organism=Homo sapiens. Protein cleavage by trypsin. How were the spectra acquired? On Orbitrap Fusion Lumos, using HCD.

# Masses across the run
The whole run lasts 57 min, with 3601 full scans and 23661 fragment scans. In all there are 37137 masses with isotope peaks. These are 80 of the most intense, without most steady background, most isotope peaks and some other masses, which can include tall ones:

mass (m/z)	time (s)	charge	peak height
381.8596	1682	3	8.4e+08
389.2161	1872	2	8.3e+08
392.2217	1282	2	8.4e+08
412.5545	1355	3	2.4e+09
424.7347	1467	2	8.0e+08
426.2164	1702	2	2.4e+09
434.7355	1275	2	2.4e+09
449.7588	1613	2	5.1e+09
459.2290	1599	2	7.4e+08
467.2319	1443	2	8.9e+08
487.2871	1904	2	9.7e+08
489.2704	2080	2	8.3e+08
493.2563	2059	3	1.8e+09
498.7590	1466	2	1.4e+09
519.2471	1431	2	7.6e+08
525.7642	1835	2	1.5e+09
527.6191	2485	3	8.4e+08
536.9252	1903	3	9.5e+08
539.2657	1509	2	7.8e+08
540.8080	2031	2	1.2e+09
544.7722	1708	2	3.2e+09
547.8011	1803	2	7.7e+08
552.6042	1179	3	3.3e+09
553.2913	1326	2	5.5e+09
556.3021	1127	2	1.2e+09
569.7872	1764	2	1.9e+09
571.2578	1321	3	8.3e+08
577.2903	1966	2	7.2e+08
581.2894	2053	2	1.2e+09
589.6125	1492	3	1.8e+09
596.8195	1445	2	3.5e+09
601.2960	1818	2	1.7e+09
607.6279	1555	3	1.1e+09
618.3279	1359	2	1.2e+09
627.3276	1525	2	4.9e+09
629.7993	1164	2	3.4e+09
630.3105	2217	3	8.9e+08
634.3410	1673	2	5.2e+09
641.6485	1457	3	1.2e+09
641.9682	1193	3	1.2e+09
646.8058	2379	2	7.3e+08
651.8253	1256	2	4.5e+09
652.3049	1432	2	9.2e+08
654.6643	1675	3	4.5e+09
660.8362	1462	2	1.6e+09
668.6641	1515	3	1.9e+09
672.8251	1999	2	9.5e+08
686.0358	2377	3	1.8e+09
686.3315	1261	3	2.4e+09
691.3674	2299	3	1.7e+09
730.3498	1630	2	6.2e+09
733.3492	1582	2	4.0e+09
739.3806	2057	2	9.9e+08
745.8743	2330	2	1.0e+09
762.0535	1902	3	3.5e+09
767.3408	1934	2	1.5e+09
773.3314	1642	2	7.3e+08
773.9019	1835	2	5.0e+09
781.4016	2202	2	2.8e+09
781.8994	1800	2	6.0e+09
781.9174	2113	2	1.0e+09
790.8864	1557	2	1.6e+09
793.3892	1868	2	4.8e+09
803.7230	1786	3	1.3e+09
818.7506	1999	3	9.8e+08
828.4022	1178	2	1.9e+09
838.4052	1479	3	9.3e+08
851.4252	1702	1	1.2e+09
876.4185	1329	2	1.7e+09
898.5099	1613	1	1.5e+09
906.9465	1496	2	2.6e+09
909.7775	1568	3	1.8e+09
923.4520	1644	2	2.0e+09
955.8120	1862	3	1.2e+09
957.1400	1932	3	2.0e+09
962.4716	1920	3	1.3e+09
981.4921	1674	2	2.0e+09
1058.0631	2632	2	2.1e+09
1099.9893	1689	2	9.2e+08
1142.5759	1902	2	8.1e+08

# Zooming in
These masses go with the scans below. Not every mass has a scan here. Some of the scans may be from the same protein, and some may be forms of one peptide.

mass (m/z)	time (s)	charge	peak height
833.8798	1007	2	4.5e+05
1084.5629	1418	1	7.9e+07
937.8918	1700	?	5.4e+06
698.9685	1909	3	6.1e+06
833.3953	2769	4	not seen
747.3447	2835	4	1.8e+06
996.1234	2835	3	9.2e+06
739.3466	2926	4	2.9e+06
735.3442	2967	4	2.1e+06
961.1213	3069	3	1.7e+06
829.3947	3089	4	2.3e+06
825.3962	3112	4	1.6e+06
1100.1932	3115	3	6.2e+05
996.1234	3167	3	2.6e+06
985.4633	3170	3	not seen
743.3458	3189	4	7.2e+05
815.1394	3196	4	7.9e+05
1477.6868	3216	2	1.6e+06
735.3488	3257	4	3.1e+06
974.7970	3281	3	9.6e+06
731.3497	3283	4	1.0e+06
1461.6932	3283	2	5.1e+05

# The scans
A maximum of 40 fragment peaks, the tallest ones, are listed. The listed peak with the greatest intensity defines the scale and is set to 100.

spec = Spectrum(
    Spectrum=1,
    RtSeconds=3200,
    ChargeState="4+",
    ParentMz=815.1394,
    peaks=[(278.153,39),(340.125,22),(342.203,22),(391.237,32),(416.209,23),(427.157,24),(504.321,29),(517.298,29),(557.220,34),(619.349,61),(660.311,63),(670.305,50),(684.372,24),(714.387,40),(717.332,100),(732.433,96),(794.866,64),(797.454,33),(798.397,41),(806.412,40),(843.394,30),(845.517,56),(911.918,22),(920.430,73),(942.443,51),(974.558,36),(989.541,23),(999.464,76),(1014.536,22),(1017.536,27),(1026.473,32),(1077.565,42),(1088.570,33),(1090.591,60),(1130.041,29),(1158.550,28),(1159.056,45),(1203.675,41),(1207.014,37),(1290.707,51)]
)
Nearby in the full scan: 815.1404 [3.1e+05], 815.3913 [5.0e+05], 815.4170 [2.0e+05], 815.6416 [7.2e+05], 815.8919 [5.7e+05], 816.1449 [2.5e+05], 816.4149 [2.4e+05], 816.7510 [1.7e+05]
First choice: GYRGPEGPQGPP[Oxidation]GHQGPPGPDECEILDIIMK
Conf.: 90%
Other possibilities: GYRGPEGPQGP[Oxidation]PGHQGPPGPDECEILDIIMK (5%)
Positional isomers that this scan does not fully resolve.
Fragment ions for the leading candidate: 278.153 [y2], 342.203 [internal ILD], 391.237 [y3], 504.321 [y4], 619.349 [y5], 660.311 [b6], 717.332 [b7], 732.433 [y6], 794.866 [b16^2], 843.394 [b17^2], 845.517 [y7], 911.918 [b19-17^2], 920.430 [b19^2], 942.443 [b9], 974.558 [y8], 999.464 [b10], 1026.473 [b21^2], 1077.565 [y9], 1130.041 [y21^2], 1158.550 [y22^2], 1159.056 [y22^2 M+1], 1207.014 [b24^2]

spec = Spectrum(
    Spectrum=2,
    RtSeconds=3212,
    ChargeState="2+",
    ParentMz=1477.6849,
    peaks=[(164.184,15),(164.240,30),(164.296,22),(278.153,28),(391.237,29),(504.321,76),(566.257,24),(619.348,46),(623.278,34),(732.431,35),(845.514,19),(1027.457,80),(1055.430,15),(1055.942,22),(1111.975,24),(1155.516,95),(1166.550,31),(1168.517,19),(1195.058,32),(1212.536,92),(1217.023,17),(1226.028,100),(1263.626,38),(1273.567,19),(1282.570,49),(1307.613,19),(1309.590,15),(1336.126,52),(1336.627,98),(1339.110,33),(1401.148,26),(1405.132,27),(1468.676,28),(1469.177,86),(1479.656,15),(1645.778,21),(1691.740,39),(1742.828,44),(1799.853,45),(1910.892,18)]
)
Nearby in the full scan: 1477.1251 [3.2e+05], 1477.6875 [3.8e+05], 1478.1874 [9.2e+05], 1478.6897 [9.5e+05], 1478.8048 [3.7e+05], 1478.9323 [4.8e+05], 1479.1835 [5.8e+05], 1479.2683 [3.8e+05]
Relative to scan 1, the neutral mass is about 303.17 Da lighter. Recurring here: scan 1's y2, y3, y4, y5, y6 and y7. Shifted by that mass, divided by the ion's charge: that scan's b24^2 to 1055.430 (b21^2 here).
First choice: GPEGPQGPP[Oxidation]GHQGPP[Oxidation]GPDEC[Carbamidomethyl]EILDIIMK
Conf.: 70%
Fragment ions: 278.153 [y2], 391.237 [y3], 504.321 [y4], 566.257 [b6], 619.348 [y5], 623.278 [b7], 732.431 [y6], 845.514 [y7], 1027.457 [b11], 1055.430 [b21^2], 1111.975 [b22^2], 1155.516 [b12], 1166.550 [y21^2], 1168.517 [b23^2], 1195.058 [y22^2], 1212.536 [b13], 1217.023 [b24-18^2], 1226.028 [b24^2], 1263.626 [y10], 1273.567 [b25-18^2], 1282.570 [b25^2], 1307.613 [y24^2], 1309.590 [b14], 1336.126 [y25^2], 1336.627 [y25^2 M+1], 1339.110 [b26^2], 1468.676 [precursor-18^2], 1469.177 [precursor-17^2], 1479.656 [b16], 1645.778 [y14], 1691.740 [b18], 1742.828 [y15], 1799.853 [y16], 1910.892 [y17-17]

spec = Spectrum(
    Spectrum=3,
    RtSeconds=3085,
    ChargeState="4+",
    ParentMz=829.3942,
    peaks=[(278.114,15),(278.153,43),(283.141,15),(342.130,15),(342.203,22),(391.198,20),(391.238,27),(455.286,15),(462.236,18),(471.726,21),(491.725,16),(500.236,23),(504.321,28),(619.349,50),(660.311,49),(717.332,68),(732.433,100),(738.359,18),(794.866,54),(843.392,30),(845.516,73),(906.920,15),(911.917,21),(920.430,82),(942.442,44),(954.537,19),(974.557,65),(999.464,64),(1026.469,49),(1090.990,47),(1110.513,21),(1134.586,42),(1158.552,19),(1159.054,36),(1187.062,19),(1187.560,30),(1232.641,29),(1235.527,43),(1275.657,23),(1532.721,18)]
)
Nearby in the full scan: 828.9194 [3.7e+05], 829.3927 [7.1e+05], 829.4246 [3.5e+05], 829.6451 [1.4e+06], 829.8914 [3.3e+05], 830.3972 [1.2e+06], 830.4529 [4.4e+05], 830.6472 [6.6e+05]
Against scan 1, this peptide measures about 57.02 Da heavier. The peaks in common include that scan's b21^2, y2, y3, y4, y5, y6, y7 and y8. Shifted by that mass, divided by the ion's charge: that scan's b24^2 to 1235.527, y9 to 1134.586, y21^2 to 1158.552, y22^2 to 1187.062.
First choice: GYRGPEGPQGPP[Oxidation]GHQGPPGPDEC[Carbamidomethyl]EILDIIMK
Conf.: 65%
Fragment ions: 278.153 [y2], 283.141 [internal GPQ], 342.130 [internal PDE], 342.203 [internal ILD], 391.238 [y3], 455.286 [internal ILDI], 471.726 [b9^2], 491.725 [b10-17^2], 500.236 [b10^2], 504.321 [y4], 619.349 [y5], 660.311 [b6], 717.332 [b7], 732.433 [y6], 738.359 [y12^2], 794.866 [b16^2], 843.392 [b17^2], 845.516 [y7], 911.917 [b19-17^2], 920.430 [b19^2], 942.442 [b9], 974.557 [y8], 999.464 [b10], 1026.469 [b21^2], 1090.990 [b22^2], 1134.586 [y9], 1158.552 [y21^2], 1159.054 [y21^2 M+1], 1187.062 [y22^2], 1187.560 [y22^2 M+1], 1235.527 [b24^2], 1532.721 [y13]

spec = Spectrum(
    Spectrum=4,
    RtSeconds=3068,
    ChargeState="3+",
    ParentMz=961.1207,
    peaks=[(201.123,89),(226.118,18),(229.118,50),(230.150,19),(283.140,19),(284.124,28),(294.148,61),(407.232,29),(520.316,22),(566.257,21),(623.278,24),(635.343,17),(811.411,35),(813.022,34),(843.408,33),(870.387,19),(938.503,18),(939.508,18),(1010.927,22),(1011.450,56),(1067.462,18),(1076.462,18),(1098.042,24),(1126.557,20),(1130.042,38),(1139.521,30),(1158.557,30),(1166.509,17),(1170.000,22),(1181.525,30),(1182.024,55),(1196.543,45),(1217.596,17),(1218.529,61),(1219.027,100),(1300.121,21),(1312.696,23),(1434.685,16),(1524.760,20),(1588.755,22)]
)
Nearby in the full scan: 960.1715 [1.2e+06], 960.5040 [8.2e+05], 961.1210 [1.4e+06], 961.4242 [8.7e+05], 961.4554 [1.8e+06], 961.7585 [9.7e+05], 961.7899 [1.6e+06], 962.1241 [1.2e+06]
Compared with scan 1, the neutral mass is about 376.19 Da lighter. The peaks in common include that scan's y21^2 and y22^2. Shifted by that mass: that scan's b6 to 284.124 (b3 here), b9 to 566.257 (b6 here), b10 to 623.278 (b7 here).
First choice: GPEGPQGPPGHQGPPGPDECEILDIIM[Oxidation]K
Conf.: 98%
Fragment ions: 201.123 [internal LD-28], 226.118 [internal PQ], 229.118 [internal LD], 230.150 [y2-64], 283.140 [internal GPQ], 284.124 [b3], 294.148 [y2], 407.232 [y3], 520.316 [y4], 566.257 [b6], 623.278 [b7], 635.343 [y5], 811.411 [y15-64^2], 843.408 [y15^2], 1010.927 [b21^2], 1067.462 [b22^2], 1098.042 [y21-64^2], 1126.557 [y22-64^2], 1130.042 [y21^2], 1139.521 [b12], 1158.557 [y22^2], 1181.525 [b24^2], 1182.024 [b24^2 M+1], 1196.543 [b13], 1434.685 [y12], 1524.760 [y14-64], 1588.755 [y14]

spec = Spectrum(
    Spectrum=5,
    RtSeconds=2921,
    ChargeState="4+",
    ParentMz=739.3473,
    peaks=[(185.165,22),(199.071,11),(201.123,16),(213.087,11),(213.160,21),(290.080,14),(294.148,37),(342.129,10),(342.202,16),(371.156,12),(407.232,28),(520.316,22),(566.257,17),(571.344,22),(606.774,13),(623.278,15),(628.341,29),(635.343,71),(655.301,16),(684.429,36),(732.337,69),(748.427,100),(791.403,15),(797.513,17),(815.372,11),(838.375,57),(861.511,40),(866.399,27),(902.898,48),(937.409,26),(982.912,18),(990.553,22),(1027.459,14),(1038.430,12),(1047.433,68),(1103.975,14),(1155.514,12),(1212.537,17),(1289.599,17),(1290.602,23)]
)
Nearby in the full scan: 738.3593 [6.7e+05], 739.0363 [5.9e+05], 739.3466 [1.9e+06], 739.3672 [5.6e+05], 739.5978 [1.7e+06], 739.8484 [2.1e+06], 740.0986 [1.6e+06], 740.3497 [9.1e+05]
Against scan 4, this peptide measures about 73.02 Da heavier. Recurring here: that scan's b6, b7, y2, y3, y4 and y5. Shifted by that mass, divided by the ion's charge: scan 4's b12 to 1212.537 (b13 here), b21^2 to 1047.433, b22^2 to 1103.975.
First choice: GPEGPQGPP[Oxidation]GHQGPPGPDEC[Carbamidomethyl]EILDIIM[Oxidation]K
Conf.: 65%
Fragment ions: 213.087 [internal PD], 290.080 [internal EC[Carbamidomethyl]], 294.148 [y2], 342.129 [internal PDE], 342.202 [internal ILD], 407.232 [y3], 520.316 [y4], 566.257 [b6], 571.344 [y5-64], 606.774 [b13^2], 623.278 [b7], 635.343 [y5], 655.301 [b14^2], 684.429 [y6-64], 732.337 [b16^2], 748.427 [y6], 797.513 [y7-64], 815.372 [b9-18], 838.375 [b18^2], 861.511 [y7], 902.898 [b19^2], 982.912 [b20^2], 990.553 [y8], 1027.459 [b11], 1038.430 [b21-18^2], 1047.433 [b21^2], 1103.975 [b22^2], 1155.514 [b12], 1212.537 [b13]

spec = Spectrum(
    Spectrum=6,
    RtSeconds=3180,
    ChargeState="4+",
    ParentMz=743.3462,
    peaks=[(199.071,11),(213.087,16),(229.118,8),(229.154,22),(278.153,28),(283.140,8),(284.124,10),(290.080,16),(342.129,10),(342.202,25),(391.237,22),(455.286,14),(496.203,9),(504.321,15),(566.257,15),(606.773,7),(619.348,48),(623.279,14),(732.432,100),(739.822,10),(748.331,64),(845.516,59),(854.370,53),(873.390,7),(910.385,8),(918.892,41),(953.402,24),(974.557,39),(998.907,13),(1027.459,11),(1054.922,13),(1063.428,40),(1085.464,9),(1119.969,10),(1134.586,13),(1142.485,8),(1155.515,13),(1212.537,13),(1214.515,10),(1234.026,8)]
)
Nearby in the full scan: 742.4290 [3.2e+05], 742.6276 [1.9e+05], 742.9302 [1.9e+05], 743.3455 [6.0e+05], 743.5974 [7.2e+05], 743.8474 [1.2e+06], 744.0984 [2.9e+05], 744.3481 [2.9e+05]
Compared with scan 4, this peptide measures about 89.02 Da heavier. The peaks in common include that scan's b3, b6 and b7.
First choice: GPEGPQGPP[Oxidation]GHQGP[Oxidation]P[Oxidation]GPDEC[Carbamidomethyl]EILDIIMK
Conf.: 55%
Other possibilities: GPEGPQGPP[Oxidation]GHQGPP[Oxidation]GP[Oxidation]DEC[Carbamidomethyl]EILDIIMK (10%)
Positional isomers that this scan does not fully resolve.
Fragment ions for the leading candidate: 213.087 [internal PD], 229.118 [internal LD], 278.153 [y2], 283.140 [internal GPQ], 284.124 [b3], 290.080 [internal EC[Carbamidomethyl]], 342.129 [internal PDE], 342.202 [internal ILD], 391.237 [y3], 455.286 [internal ILDI], 496.203 [internal P[Oxidation]P[Oxidation]GPD], 504.321 [y4], 566.257 [b6], 606.773 [b13^2], 619.348 [y5], 623.279 [b7], 732.432 [y6], 739.822 [b16-17^2], 748.331 [b16^2], 845.516 [y7], 854.370 [b18^2], 910.385 [b19-17^2], 918.892 [b19^2], 974.557 [y8], 998.907 [b20^2], 1027.459 [b11], 1054.922 [b21-17^2], 1063.428 [b21^2], 1119.969 [b22^2], 1134.586 [y9], 1155.515 [b12], 1212.537 [b13], 1234.026 [b24^2]

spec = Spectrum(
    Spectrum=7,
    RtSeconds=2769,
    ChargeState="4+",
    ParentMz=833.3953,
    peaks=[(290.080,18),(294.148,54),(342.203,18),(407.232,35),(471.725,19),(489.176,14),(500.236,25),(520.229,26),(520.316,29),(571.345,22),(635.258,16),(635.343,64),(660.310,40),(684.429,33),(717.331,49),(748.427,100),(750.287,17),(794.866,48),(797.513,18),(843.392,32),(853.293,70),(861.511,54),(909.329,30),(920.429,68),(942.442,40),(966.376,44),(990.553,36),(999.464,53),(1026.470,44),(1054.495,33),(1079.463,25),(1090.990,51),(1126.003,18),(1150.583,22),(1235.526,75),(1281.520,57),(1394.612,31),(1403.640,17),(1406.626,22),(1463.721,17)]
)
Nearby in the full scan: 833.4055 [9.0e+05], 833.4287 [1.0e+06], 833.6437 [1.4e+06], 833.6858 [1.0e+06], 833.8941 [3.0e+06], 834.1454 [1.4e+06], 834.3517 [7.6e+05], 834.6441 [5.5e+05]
Against scan 1, this peptide measures about 73.02 Da heavier. The peaks in common include that scan's b6, b7, b9, b10, b16^2, b17^2, b19^2 and b21^2. Shifted by that mass: scan 1's y9 to 1150.583.
First choice: GYRGPEGPQGPP[Oxidation]GHQGPPGPDEC[Carbamidomethyl]EILDIIM[Oxidation]K
Conf.: 70%
Fragment ions: 290.080 [internal EC[Carbamidomethyl]], 294.148 [y2], 342.203 [internal ILD], 407.232 [y3], 471.725 [b9^2], 500.236 [b10^2], 520.316 [y4], 571.345 [y5-64], 635.343 [y5], 660.310 [b6], 684.429 [y6-64], 717.331 [b7], 748.427 [y6], 794.866 [b16^2], 797.513 [y7-64], 843.392 [b17^2], 861.511 [y7], 920.429 [b19^2], 942.442 [b9], 990.553 [y8], 999.464 [b10], 1026.470 [b21^2], 1090.990 [b22^2], 1150.583 [y9], 1235.526 [b24^2], 1403.640 [b14]

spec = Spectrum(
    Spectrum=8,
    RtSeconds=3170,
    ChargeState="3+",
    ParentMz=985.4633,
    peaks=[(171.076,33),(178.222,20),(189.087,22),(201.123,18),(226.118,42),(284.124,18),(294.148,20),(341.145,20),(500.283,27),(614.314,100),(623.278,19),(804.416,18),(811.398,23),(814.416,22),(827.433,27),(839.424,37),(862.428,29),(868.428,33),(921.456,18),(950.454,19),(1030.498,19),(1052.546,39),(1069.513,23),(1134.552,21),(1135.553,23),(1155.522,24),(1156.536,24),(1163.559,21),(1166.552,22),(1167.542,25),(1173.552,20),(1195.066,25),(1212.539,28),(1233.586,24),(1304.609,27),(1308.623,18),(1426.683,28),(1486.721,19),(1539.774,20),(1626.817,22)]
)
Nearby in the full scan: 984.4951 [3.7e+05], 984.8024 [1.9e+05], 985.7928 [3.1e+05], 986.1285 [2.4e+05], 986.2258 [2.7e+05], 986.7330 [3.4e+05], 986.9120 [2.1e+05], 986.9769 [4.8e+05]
First choice: GPEGPQGPP[Oxidation]GHQGPPGPDEC[Carbamidomethyl]EILDIIM[Oxidation]K
Conf.: 25%
Other possibilities: GPEGPQGPP[Oxidation]GHQGPP[Oxidation]GPDEC[Carbamidomethyl]EILDIIMK (10%)
Positional isomers that this scan does not fully resolve.
Fragment ions for the leading candidate: 284.124 [b3], 294.148 [y2], 341.145 [b4], 623.278 [b7], 1134.552 [y21-64^2], 1155.522 [b12], 1166.552 [y21^2], 1195.066 [y22^2], 1212.539 [b13]

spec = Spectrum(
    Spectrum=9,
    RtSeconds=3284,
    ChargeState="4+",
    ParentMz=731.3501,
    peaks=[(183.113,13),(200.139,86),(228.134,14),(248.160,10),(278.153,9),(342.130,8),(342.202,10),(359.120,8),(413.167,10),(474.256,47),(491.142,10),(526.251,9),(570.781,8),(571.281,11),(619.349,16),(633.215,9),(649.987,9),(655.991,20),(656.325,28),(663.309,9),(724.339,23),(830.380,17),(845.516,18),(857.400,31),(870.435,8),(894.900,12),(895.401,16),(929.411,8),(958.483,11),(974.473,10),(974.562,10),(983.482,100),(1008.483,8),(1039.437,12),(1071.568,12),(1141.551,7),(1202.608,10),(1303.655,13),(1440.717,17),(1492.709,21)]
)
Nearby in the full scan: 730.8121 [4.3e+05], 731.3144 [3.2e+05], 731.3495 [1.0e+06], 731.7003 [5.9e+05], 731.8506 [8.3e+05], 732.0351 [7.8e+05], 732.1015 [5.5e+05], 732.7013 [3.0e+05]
Relative to scan 1, this peptide measures about 335.16 Da lighter. Recurring here: that scan's y2, y5, y7 and y8. Shifted by that mass, divided by the ion's charge: scan 1's b24^2 to 1039.437 (b21^2 here).
First choice: GPEGPQGPPGHQGPPGPDEC[Carbamidomethyl]EILDIIMK
Conf.: 90%
Fragment ions: 278.153 [y2], 619.349 [y5], 724.339 [b16^2], 830.380 [b18^2], 845.516 [y7], 894.900 [b19^2], 895.401 [b19^2 M+1], 974.562 [y8], 1039.437 [b21^2], 1141.551 [y21-18^2]
Probably mixed in: NLPEDAIHTMIENLQPETK [z=3] - 228.134 [b2], 248.160 [y2], 474.256 [y4], 958.483 [y8], 1071.568 [y9], 1202.608 [y10], 1303.655 [y11], 1440.717 [y12]

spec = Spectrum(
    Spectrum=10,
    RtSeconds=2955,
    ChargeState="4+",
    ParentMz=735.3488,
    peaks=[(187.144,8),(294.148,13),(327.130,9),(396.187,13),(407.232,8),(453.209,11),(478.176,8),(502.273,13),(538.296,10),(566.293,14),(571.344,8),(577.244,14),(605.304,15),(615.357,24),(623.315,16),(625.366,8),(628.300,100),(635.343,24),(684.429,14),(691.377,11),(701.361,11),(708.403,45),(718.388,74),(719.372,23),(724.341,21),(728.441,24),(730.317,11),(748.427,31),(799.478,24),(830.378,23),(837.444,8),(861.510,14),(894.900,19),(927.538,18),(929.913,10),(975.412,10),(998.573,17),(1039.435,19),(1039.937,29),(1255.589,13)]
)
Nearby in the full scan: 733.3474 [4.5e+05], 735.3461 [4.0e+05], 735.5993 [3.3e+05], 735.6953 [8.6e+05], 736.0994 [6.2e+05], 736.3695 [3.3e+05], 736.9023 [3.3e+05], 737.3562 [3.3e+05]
Relative to scan 4, the neutral mass is about 57.03 Da heavier. The peaks in common include scan 4's y2, y3 and y5. Shifted by that mass, divided by the ion's charge: scan 4's b21^2 to 1039.435.
First choice: GPEGPQGPPGHQGPPGPDEC[Carbamidomethyl]EILDIIM[Oxidation]K
Conf.: 90%
Fragment ions: 294.148 [y2], 407.232 [y3], 571.344 [y5-64], 635.343 [y5], 684.429 [y6-64], 724.341 [b16^2], 748.427 [y6], 830.378 [b18^2], 861.510 [y7], 894.900 [b19^2], 1039.435 [b21^2], 1039.937 [b21^2 M+1]

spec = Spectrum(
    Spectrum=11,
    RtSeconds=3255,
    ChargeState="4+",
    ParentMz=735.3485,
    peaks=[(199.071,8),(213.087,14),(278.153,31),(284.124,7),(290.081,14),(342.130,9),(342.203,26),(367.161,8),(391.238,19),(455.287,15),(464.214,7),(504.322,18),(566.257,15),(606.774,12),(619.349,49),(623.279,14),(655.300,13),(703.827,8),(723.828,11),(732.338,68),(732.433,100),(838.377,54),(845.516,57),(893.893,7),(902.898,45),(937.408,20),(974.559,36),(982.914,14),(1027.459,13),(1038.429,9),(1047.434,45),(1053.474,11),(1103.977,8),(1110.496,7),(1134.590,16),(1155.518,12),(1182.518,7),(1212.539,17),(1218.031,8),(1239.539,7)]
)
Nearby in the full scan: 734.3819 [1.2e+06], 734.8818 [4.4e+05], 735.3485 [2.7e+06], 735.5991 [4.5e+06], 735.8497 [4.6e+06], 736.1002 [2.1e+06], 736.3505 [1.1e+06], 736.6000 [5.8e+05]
Compared with scan 4, this peptide measures about 57.02 Da heavier. Shared peaks include scan 4's b3, b6 and b7.
First choice: GPEGPQGPP[Oxidation]GHQGPPGPDEC[Carbamidomethyl]EILDIIMK
Conf.: 65%
Fragment ions: 213.087 [internal PD], 278.153 [y2], 284.124 [b3], 290.081 [internal EC[Carbamidomethyl]], 342.130 [internal PDE], 342.203 [internal ILD], 367.161 [internal PGPD], 391.238 [y3], 455.287 [internal ILDI], 464.214 [internal PPGPD], 504.322 [y4], 566.257 [b6], 606.774 [b13^2], 619.349 [y5], 623.279 [b7], 655.300 [b14^2], 703.827 [b15^2], 723.828 [b16-17^2], 732.338 [b16^2], 732.433 [y6], 838.377 [b18^2], 845.516 [y7], 893.893 [b19-18^2], 902.898 [b19^2], 974.559 [y8], 982.914 [b20^2], 1027.459 [b11], 1038.429 [b21-18^2], 1047.434 [b21^2], 1103.977 [b22^2], 1134.590 [y9], 1155.518 [b12], 1212.539 [b13], 1218.031 [b24^2]

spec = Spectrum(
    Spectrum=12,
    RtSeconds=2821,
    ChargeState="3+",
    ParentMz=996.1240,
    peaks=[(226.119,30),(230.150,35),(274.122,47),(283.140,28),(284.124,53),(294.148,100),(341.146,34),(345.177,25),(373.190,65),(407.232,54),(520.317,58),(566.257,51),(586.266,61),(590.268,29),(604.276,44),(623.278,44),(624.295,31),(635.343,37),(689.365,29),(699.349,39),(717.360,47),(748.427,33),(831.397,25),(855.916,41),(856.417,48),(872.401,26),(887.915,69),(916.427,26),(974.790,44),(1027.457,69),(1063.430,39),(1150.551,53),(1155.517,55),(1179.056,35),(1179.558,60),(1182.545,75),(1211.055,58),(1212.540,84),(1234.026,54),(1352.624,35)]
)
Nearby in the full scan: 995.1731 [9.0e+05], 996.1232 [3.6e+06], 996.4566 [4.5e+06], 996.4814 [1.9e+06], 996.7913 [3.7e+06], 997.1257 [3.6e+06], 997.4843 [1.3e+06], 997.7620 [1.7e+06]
Compared with scan 10, this peptide measures about 47.98 Da heavier. Recurring here: that scan's y2, y3, y5 and y6. Shifted by that mass, divided by the ion's charge: scan 10's b21^2 to 1063.430.
First choice: GPEGPQGPP[Oxidation]GHQGP[Oxidation]P[Oxidation]GPDEC[Carbamidomethyl]EILDIIM[Oxidation]K
Conf.: 55%
Other possibilities: GPEGPQGPP[Oxidation]GHQGPP[Oxidation]GP[Oxidation]DEC[Carbamidomethyl]EILDIIM[Oxidation]K (10%)
Positional isomers that this scan does not fully resolve.
Fragment ions for the leading candidate: 226.119 [internal PQ], 230.150 [y2-64], 283.140 [internal GPQ], 284.124 [b3], 294.148 [y2], 341.146 [b4], 407.232 [y3], 520.317 [y4], 566.257 [b6], 590.268 [internal PP[Oxidation]GHQG], 623.278 [b7], 635.343 [y5], 748.427 [y6], 831.397 [y14^2], 855.916 [y15-64^2], 856.417 [y15-64^2 M+1], 887.915 [y15^2], 916.427 [y16^2], 974.790 [precursor-64^3], 1027.457 [b11], 1063.430 [b21^2], 1150.551 [y21-64^2], 1155.517 [b12], 1179.056 [y22-64^2], 1179.558 [y22-64^2 M+1], 1182.545 [y21^2], 1211.055 [y22^2], 1212.540 [b13], 1234.026 [b24^2]

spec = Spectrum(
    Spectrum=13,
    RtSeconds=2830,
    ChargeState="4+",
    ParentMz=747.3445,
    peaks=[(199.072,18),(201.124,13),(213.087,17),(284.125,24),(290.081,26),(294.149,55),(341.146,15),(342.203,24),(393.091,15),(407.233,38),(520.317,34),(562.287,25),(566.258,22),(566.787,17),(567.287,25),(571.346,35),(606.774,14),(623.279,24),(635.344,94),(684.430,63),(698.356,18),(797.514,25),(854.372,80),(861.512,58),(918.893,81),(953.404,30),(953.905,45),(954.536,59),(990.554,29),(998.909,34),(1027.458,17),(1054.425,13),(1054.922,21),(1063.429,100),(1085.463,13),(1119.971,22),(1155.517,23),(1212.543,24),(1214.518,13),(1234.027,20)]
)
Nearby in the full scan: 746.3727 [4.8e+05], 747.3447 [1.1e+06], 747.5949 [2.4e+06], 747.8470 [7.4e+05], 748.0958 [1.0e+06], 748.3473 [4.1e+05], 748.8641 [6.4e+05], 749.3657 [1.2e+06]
First choice: GPEGPQGPP[Oxidation]GHQGPP[Oxidation]GP[Oxidation]DEC[Carbamidomethyl]EILDIIM[Oxidation]K
Conf.: 35%
Other possibilities: GPEGPQGPP[Oxidation]GHQGP[Oxidation]P[Oxidation]GPDEC[Carbamidomethyl]EILDIIM[Oxidation]K (30%)
Positional isomers that this scan does not fully resolve.
Fragment ions for the leading candidate: 284.125 [b3], 290.081 [internal EC[Carbamidomethyl]], 294.149 [y2], 341.146 [b4], 342.203 [internal ILD], 407.233 [y3], 520.317 [y4], 566.258 [b6], 566.787 [y9-18^2], 567.287 [y9-17^2], 571.346 [y5-64], 606.774 [b13^2], 623.279 [b7], 635.344 [y5], 684.430 [y6-64], 797.514 [y7-64], 854.372 [b18^2], 861.512 [y7], 918.893 [b19^2], 990.554 [y8], 998.909 [b20^2], 1027.458 [b11], 1054.425 [b21-18^2], 1054.922 [b21-17^2], 1063.429 [b21^2], 1119.971 [b22^2], 1155.517 [b12], 1212.543 [b13], 1234.027 [b24^2]

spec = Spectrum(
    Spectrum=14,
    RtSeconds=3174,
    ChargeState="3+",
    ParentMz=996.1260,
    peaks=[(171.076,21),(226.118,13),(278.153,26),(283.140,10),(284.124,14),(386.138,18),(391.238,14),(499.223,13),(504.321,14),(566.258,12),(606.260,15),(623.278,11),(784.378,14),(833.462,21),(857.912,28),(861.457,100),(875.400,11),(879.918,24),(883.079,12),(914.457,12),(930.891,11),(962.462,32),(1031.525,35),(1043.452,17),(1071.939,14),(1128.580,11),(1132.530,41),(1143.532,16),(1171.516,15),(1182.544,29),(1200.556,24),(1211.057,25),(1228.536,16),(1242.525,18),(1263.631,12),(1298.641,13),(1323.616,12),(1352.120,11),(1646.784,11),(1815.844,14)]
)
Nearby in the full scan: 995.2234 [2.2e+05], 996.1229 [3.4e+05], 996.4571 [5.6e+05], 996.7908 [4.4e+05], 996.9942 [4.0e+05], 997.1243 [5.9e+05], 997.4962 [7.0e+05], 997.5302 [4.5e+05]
First choice: GPEGPQGP[Oxidation]P[Oxidation]GHQGPP[Oxidation]GP[Oxidation]DEC[Carbamidomethyl]EILDIIMK
Conf.: 15%
Other possibilities: GPEGPQGP[Oxidation]P[Oxidation]GHQGP[Oxidation]P[Oxidation]GPDEC[Carbamidomethyl]EILDIIMK (15%)
Positional isomers that this scan does not fully resolve.
Fragment ions for the leading candidate: 278.153 [y2], 283.140 [internal GPQ], 284.124 [b3], 391.238 [y3], 504.321 [y4], 566.258 [b6], 606.260 [internal P[Oxidation]P[Oxidation]GHQG], 623.278 [b7], 879.918 [y15^2], 1043.452 [b11], 1171.516 [b12], 1182.544 [y21^2], 1211.057 [y22^2], 1228.536 [b13], 1263.631 [y10], 1323.616 [y24^2], 1352.120 [y25^2], 1815.844 [y16]

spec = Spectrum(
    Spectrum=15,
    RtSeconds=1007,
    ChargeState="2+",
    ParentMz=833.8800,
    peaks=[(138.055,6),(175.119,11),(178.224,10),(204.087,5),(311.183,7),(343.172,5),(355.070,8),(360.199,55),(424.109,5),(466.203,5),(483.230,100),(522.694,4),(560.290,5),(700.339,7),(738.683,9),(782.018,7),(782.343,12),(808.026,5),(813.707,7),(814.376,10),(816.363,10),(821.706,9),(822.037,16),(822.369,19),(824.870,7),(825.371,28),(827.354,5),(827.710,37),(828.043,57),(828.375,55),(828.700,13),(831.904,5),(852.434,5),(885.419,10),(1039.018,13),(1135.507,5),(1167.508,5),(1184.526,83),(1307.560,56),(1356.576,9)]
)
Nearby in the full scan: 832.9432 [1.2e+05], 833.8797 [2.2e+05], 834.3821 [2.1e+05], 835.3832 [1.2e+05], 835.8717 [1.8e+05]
First choice: GPRGDP[Oxidation]GEAGPQGDQGR
Conf.: 40%
Fragment ions: 175.119 [y1], 311.183 [b3], 343.172 [y3-17], 360.199 [y3], 466.203 [b5-17], 483.230 [b5], 782.343 [b8], 814.376 [y8], 824.870 [precursor-18^2], 825.371 [precursor-17^2], 885.419 [y9], 1135.507 [b12], 1167.508 [y12-17], 1184.526 [y12], 1307.560 [b14], 1356.576 [y14]

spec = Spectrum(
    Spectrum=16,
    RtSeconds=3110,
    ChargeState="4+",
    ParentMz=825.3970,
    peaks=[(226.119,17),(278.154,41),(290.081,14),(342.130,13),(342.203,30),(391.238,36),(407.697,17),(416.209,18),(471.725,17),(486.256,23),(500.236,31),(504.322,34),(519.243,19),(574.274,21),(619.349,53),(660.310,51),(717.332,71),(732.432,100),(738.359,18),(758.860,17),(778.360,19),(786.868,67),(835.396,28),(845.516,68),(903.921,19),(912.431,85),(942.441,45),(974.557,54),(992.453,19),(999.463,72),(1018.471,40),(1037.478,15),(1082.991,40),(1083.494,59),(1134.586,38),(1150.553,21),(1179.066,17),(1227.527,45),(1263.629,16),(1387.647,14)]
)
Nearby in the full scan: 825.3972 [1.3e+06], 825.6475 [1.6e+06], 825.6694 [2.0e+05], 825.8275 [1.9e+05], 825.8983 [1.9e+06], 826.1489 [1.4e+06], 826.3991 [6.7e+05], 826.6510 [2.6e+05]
Against scan 1, this peptide measures about 41.03 Da heavier. Recurring here: scan 1's b10, y2, y3, y4, y5, y6, y7 and y8. Moved by the same mass, divided by the ion's charge: scan 1's b24^2 to 1227.527, y21^2 to 1150.553, y22^2 to 1179.066.
First choice: GYRGPEGPQGPPGHQGPPGPDEC[Carbamidomethyl]EILDIIMK
Conf.: 99%
Fragment ions: 226.119 [internal PQ], 278.154 [y2], 290.081 [internal EC[Carbamidomethyl]], 342.130 [internal PDE], 342.203 [internal ILD], 391.238 [y3], 407.697 [b8^2], 471.725 [b9^2], 500.236 [b10^2], 504.322 [y4], 574.274 [internal PPGHQG], 619.349 [y5], 660.310 [b6], 717.332 [b7], 732.432 [y6], 738.359 [y12^2], 778.360 [b16-17^2], 786.868 [b16^2], 835.396 [b17^2], 845.516 [y7], 903.921 [b19-17^2], 912.431 [b19^2], 942.441 [b9], 974.557 [y8], 999.463 [b10], 1018.471 [b21^2], 1082.991 [b22^2], 1083.494 [b22^2 M+1], 1134.586 [y9], 1150.553 [y21^2], 1179.066 [y22^2], 1227.527 [b24^2], 1263.629 [y10], 1387.647 [b14]

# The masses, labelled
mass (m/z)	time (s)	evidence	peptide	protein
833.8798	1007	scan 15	GPRGDP[Oxidation]GEAGPQGDQGR (only a guess)	COL6A1, if the peptide is right
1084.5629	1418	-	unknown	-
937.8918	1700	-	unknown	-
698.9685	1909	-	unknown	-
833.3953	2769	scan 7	GYRGPEGPQGPP[Oxidation]GHQGPPGPDEC[Carbamidomethyl]EILDIIM[Oxidation]K (uncertain)	COL6A1, if the peptide is right
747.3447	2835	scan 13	GPEGPQGPP[Oxidation]GHQGPP[Oxidation]GP[Oxidation]DEC[Carbamidomethyl]EILDIIM[Oxidation]K (only a guess)	COL6A1, if the peptide is right
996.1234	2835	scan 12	GPEGPQGPP[Oxidation]GHQGP[Oxidation]P[Oxidation]GPDEC[Carbamidomethyl]EILDIIM[Oxidation]K (uncertain)	COL6A1, if the peptide is right
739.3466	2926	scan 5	GPEGPQGPP[Oxidation]GHQGPPGPDEC[Carbamidomethyl]EILDIIM[Oxidation]K (uncertain)	COL6A1, if the peptide is right
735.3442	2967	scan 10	GPEGPQGPPGHQGPPGPDEC[Carbamidomethyl]EILDIIM[Oxidation]K	COL6A1
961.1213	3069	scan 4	GPEGPQGPPGHQGPPGPDECEILDIIM[Oxidation]K	COL6A1
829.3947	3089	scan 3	GYRGPEGPQGPP[Oxidation]GHQGPPGPDEC[Carbamidomethyl]EILDIIMK (uncertain)	COL6A1, if the peptide is right
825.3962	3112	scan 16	GYRGPEGPQGPPGHQGPPGPDEC[Carbamidomethyl]EILDIIMK	COL6A1
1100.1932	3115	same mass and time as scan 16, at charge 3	GYRGPEGPQGPPGHQGPPGPDEC[Carbamidomethyl]EILDIIMK	COL6A1
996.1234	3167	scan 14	GPEGPQGP[Oxidation]P[Oxidation]GHQGPP[Oxidation]GP[Oxidation]DEC[Carbamidomethyl]EILDIIMK (only a guess)	COL6A1, if the peptide is right
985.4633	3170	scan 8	GPEGPQGPP[Oxidation]GHQGPPGPDEC[Carbamidomethyl]EILDIIM[Oxidation]K (only a guess)	COL6A1, if the peptide is right
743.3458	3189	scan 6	GPEGPQGPP[Oxidation]GHQGP[Oxidation]P[Oxidation]GPDEC[Carbamidomethyl]EILDIIMK (uncertain)	COL6A1, if the peptide is right
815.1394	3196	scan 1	GYRGPEGPQGPP[Oxidation]GHQGPPGPDECEILDIIMK (site uncertain)	COL6A1
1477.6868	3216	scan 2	GPEGPQGPP[Oxidation]GHQGPP[Oxidation]GPDEC[Carbamidomethyl]EILDIIMK (uncertain)	COL6A1, if the peptide is right
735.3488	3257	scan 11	GPEGPQGPP[Oxidation]GHQGPPGPDEC[Carbamidomethyl]EILDIIMK (uncertain)	COL6A1, if the peptide is right
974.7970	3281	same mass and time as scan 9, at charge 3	GPEGPQGPPGHQGPPGPDEC[Carbamidomethyl]EILDIIMK	COL6A1
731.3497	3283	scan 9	GPEGPQGPPGHQGPPGPDEC[Carbamidomethyl]EILDIIMK	COL6A1
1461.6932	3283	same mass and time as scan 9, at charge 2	GPEGPQGPPGHQGPPGPDEC[Carbamidomethyl]EILDIIMK	COL6A1

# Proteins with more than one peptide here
- Scans 1, 4, 9, 10 and 16: 2 peptides of Collagen alpha-1(VI) chain (COL6A1, P12109). These scans cover residues 572-602 of its 1028 residues. Scans 2, 3, 5, 6, 7, 8, 11, 12, 13, 14 and 15 may belong here too.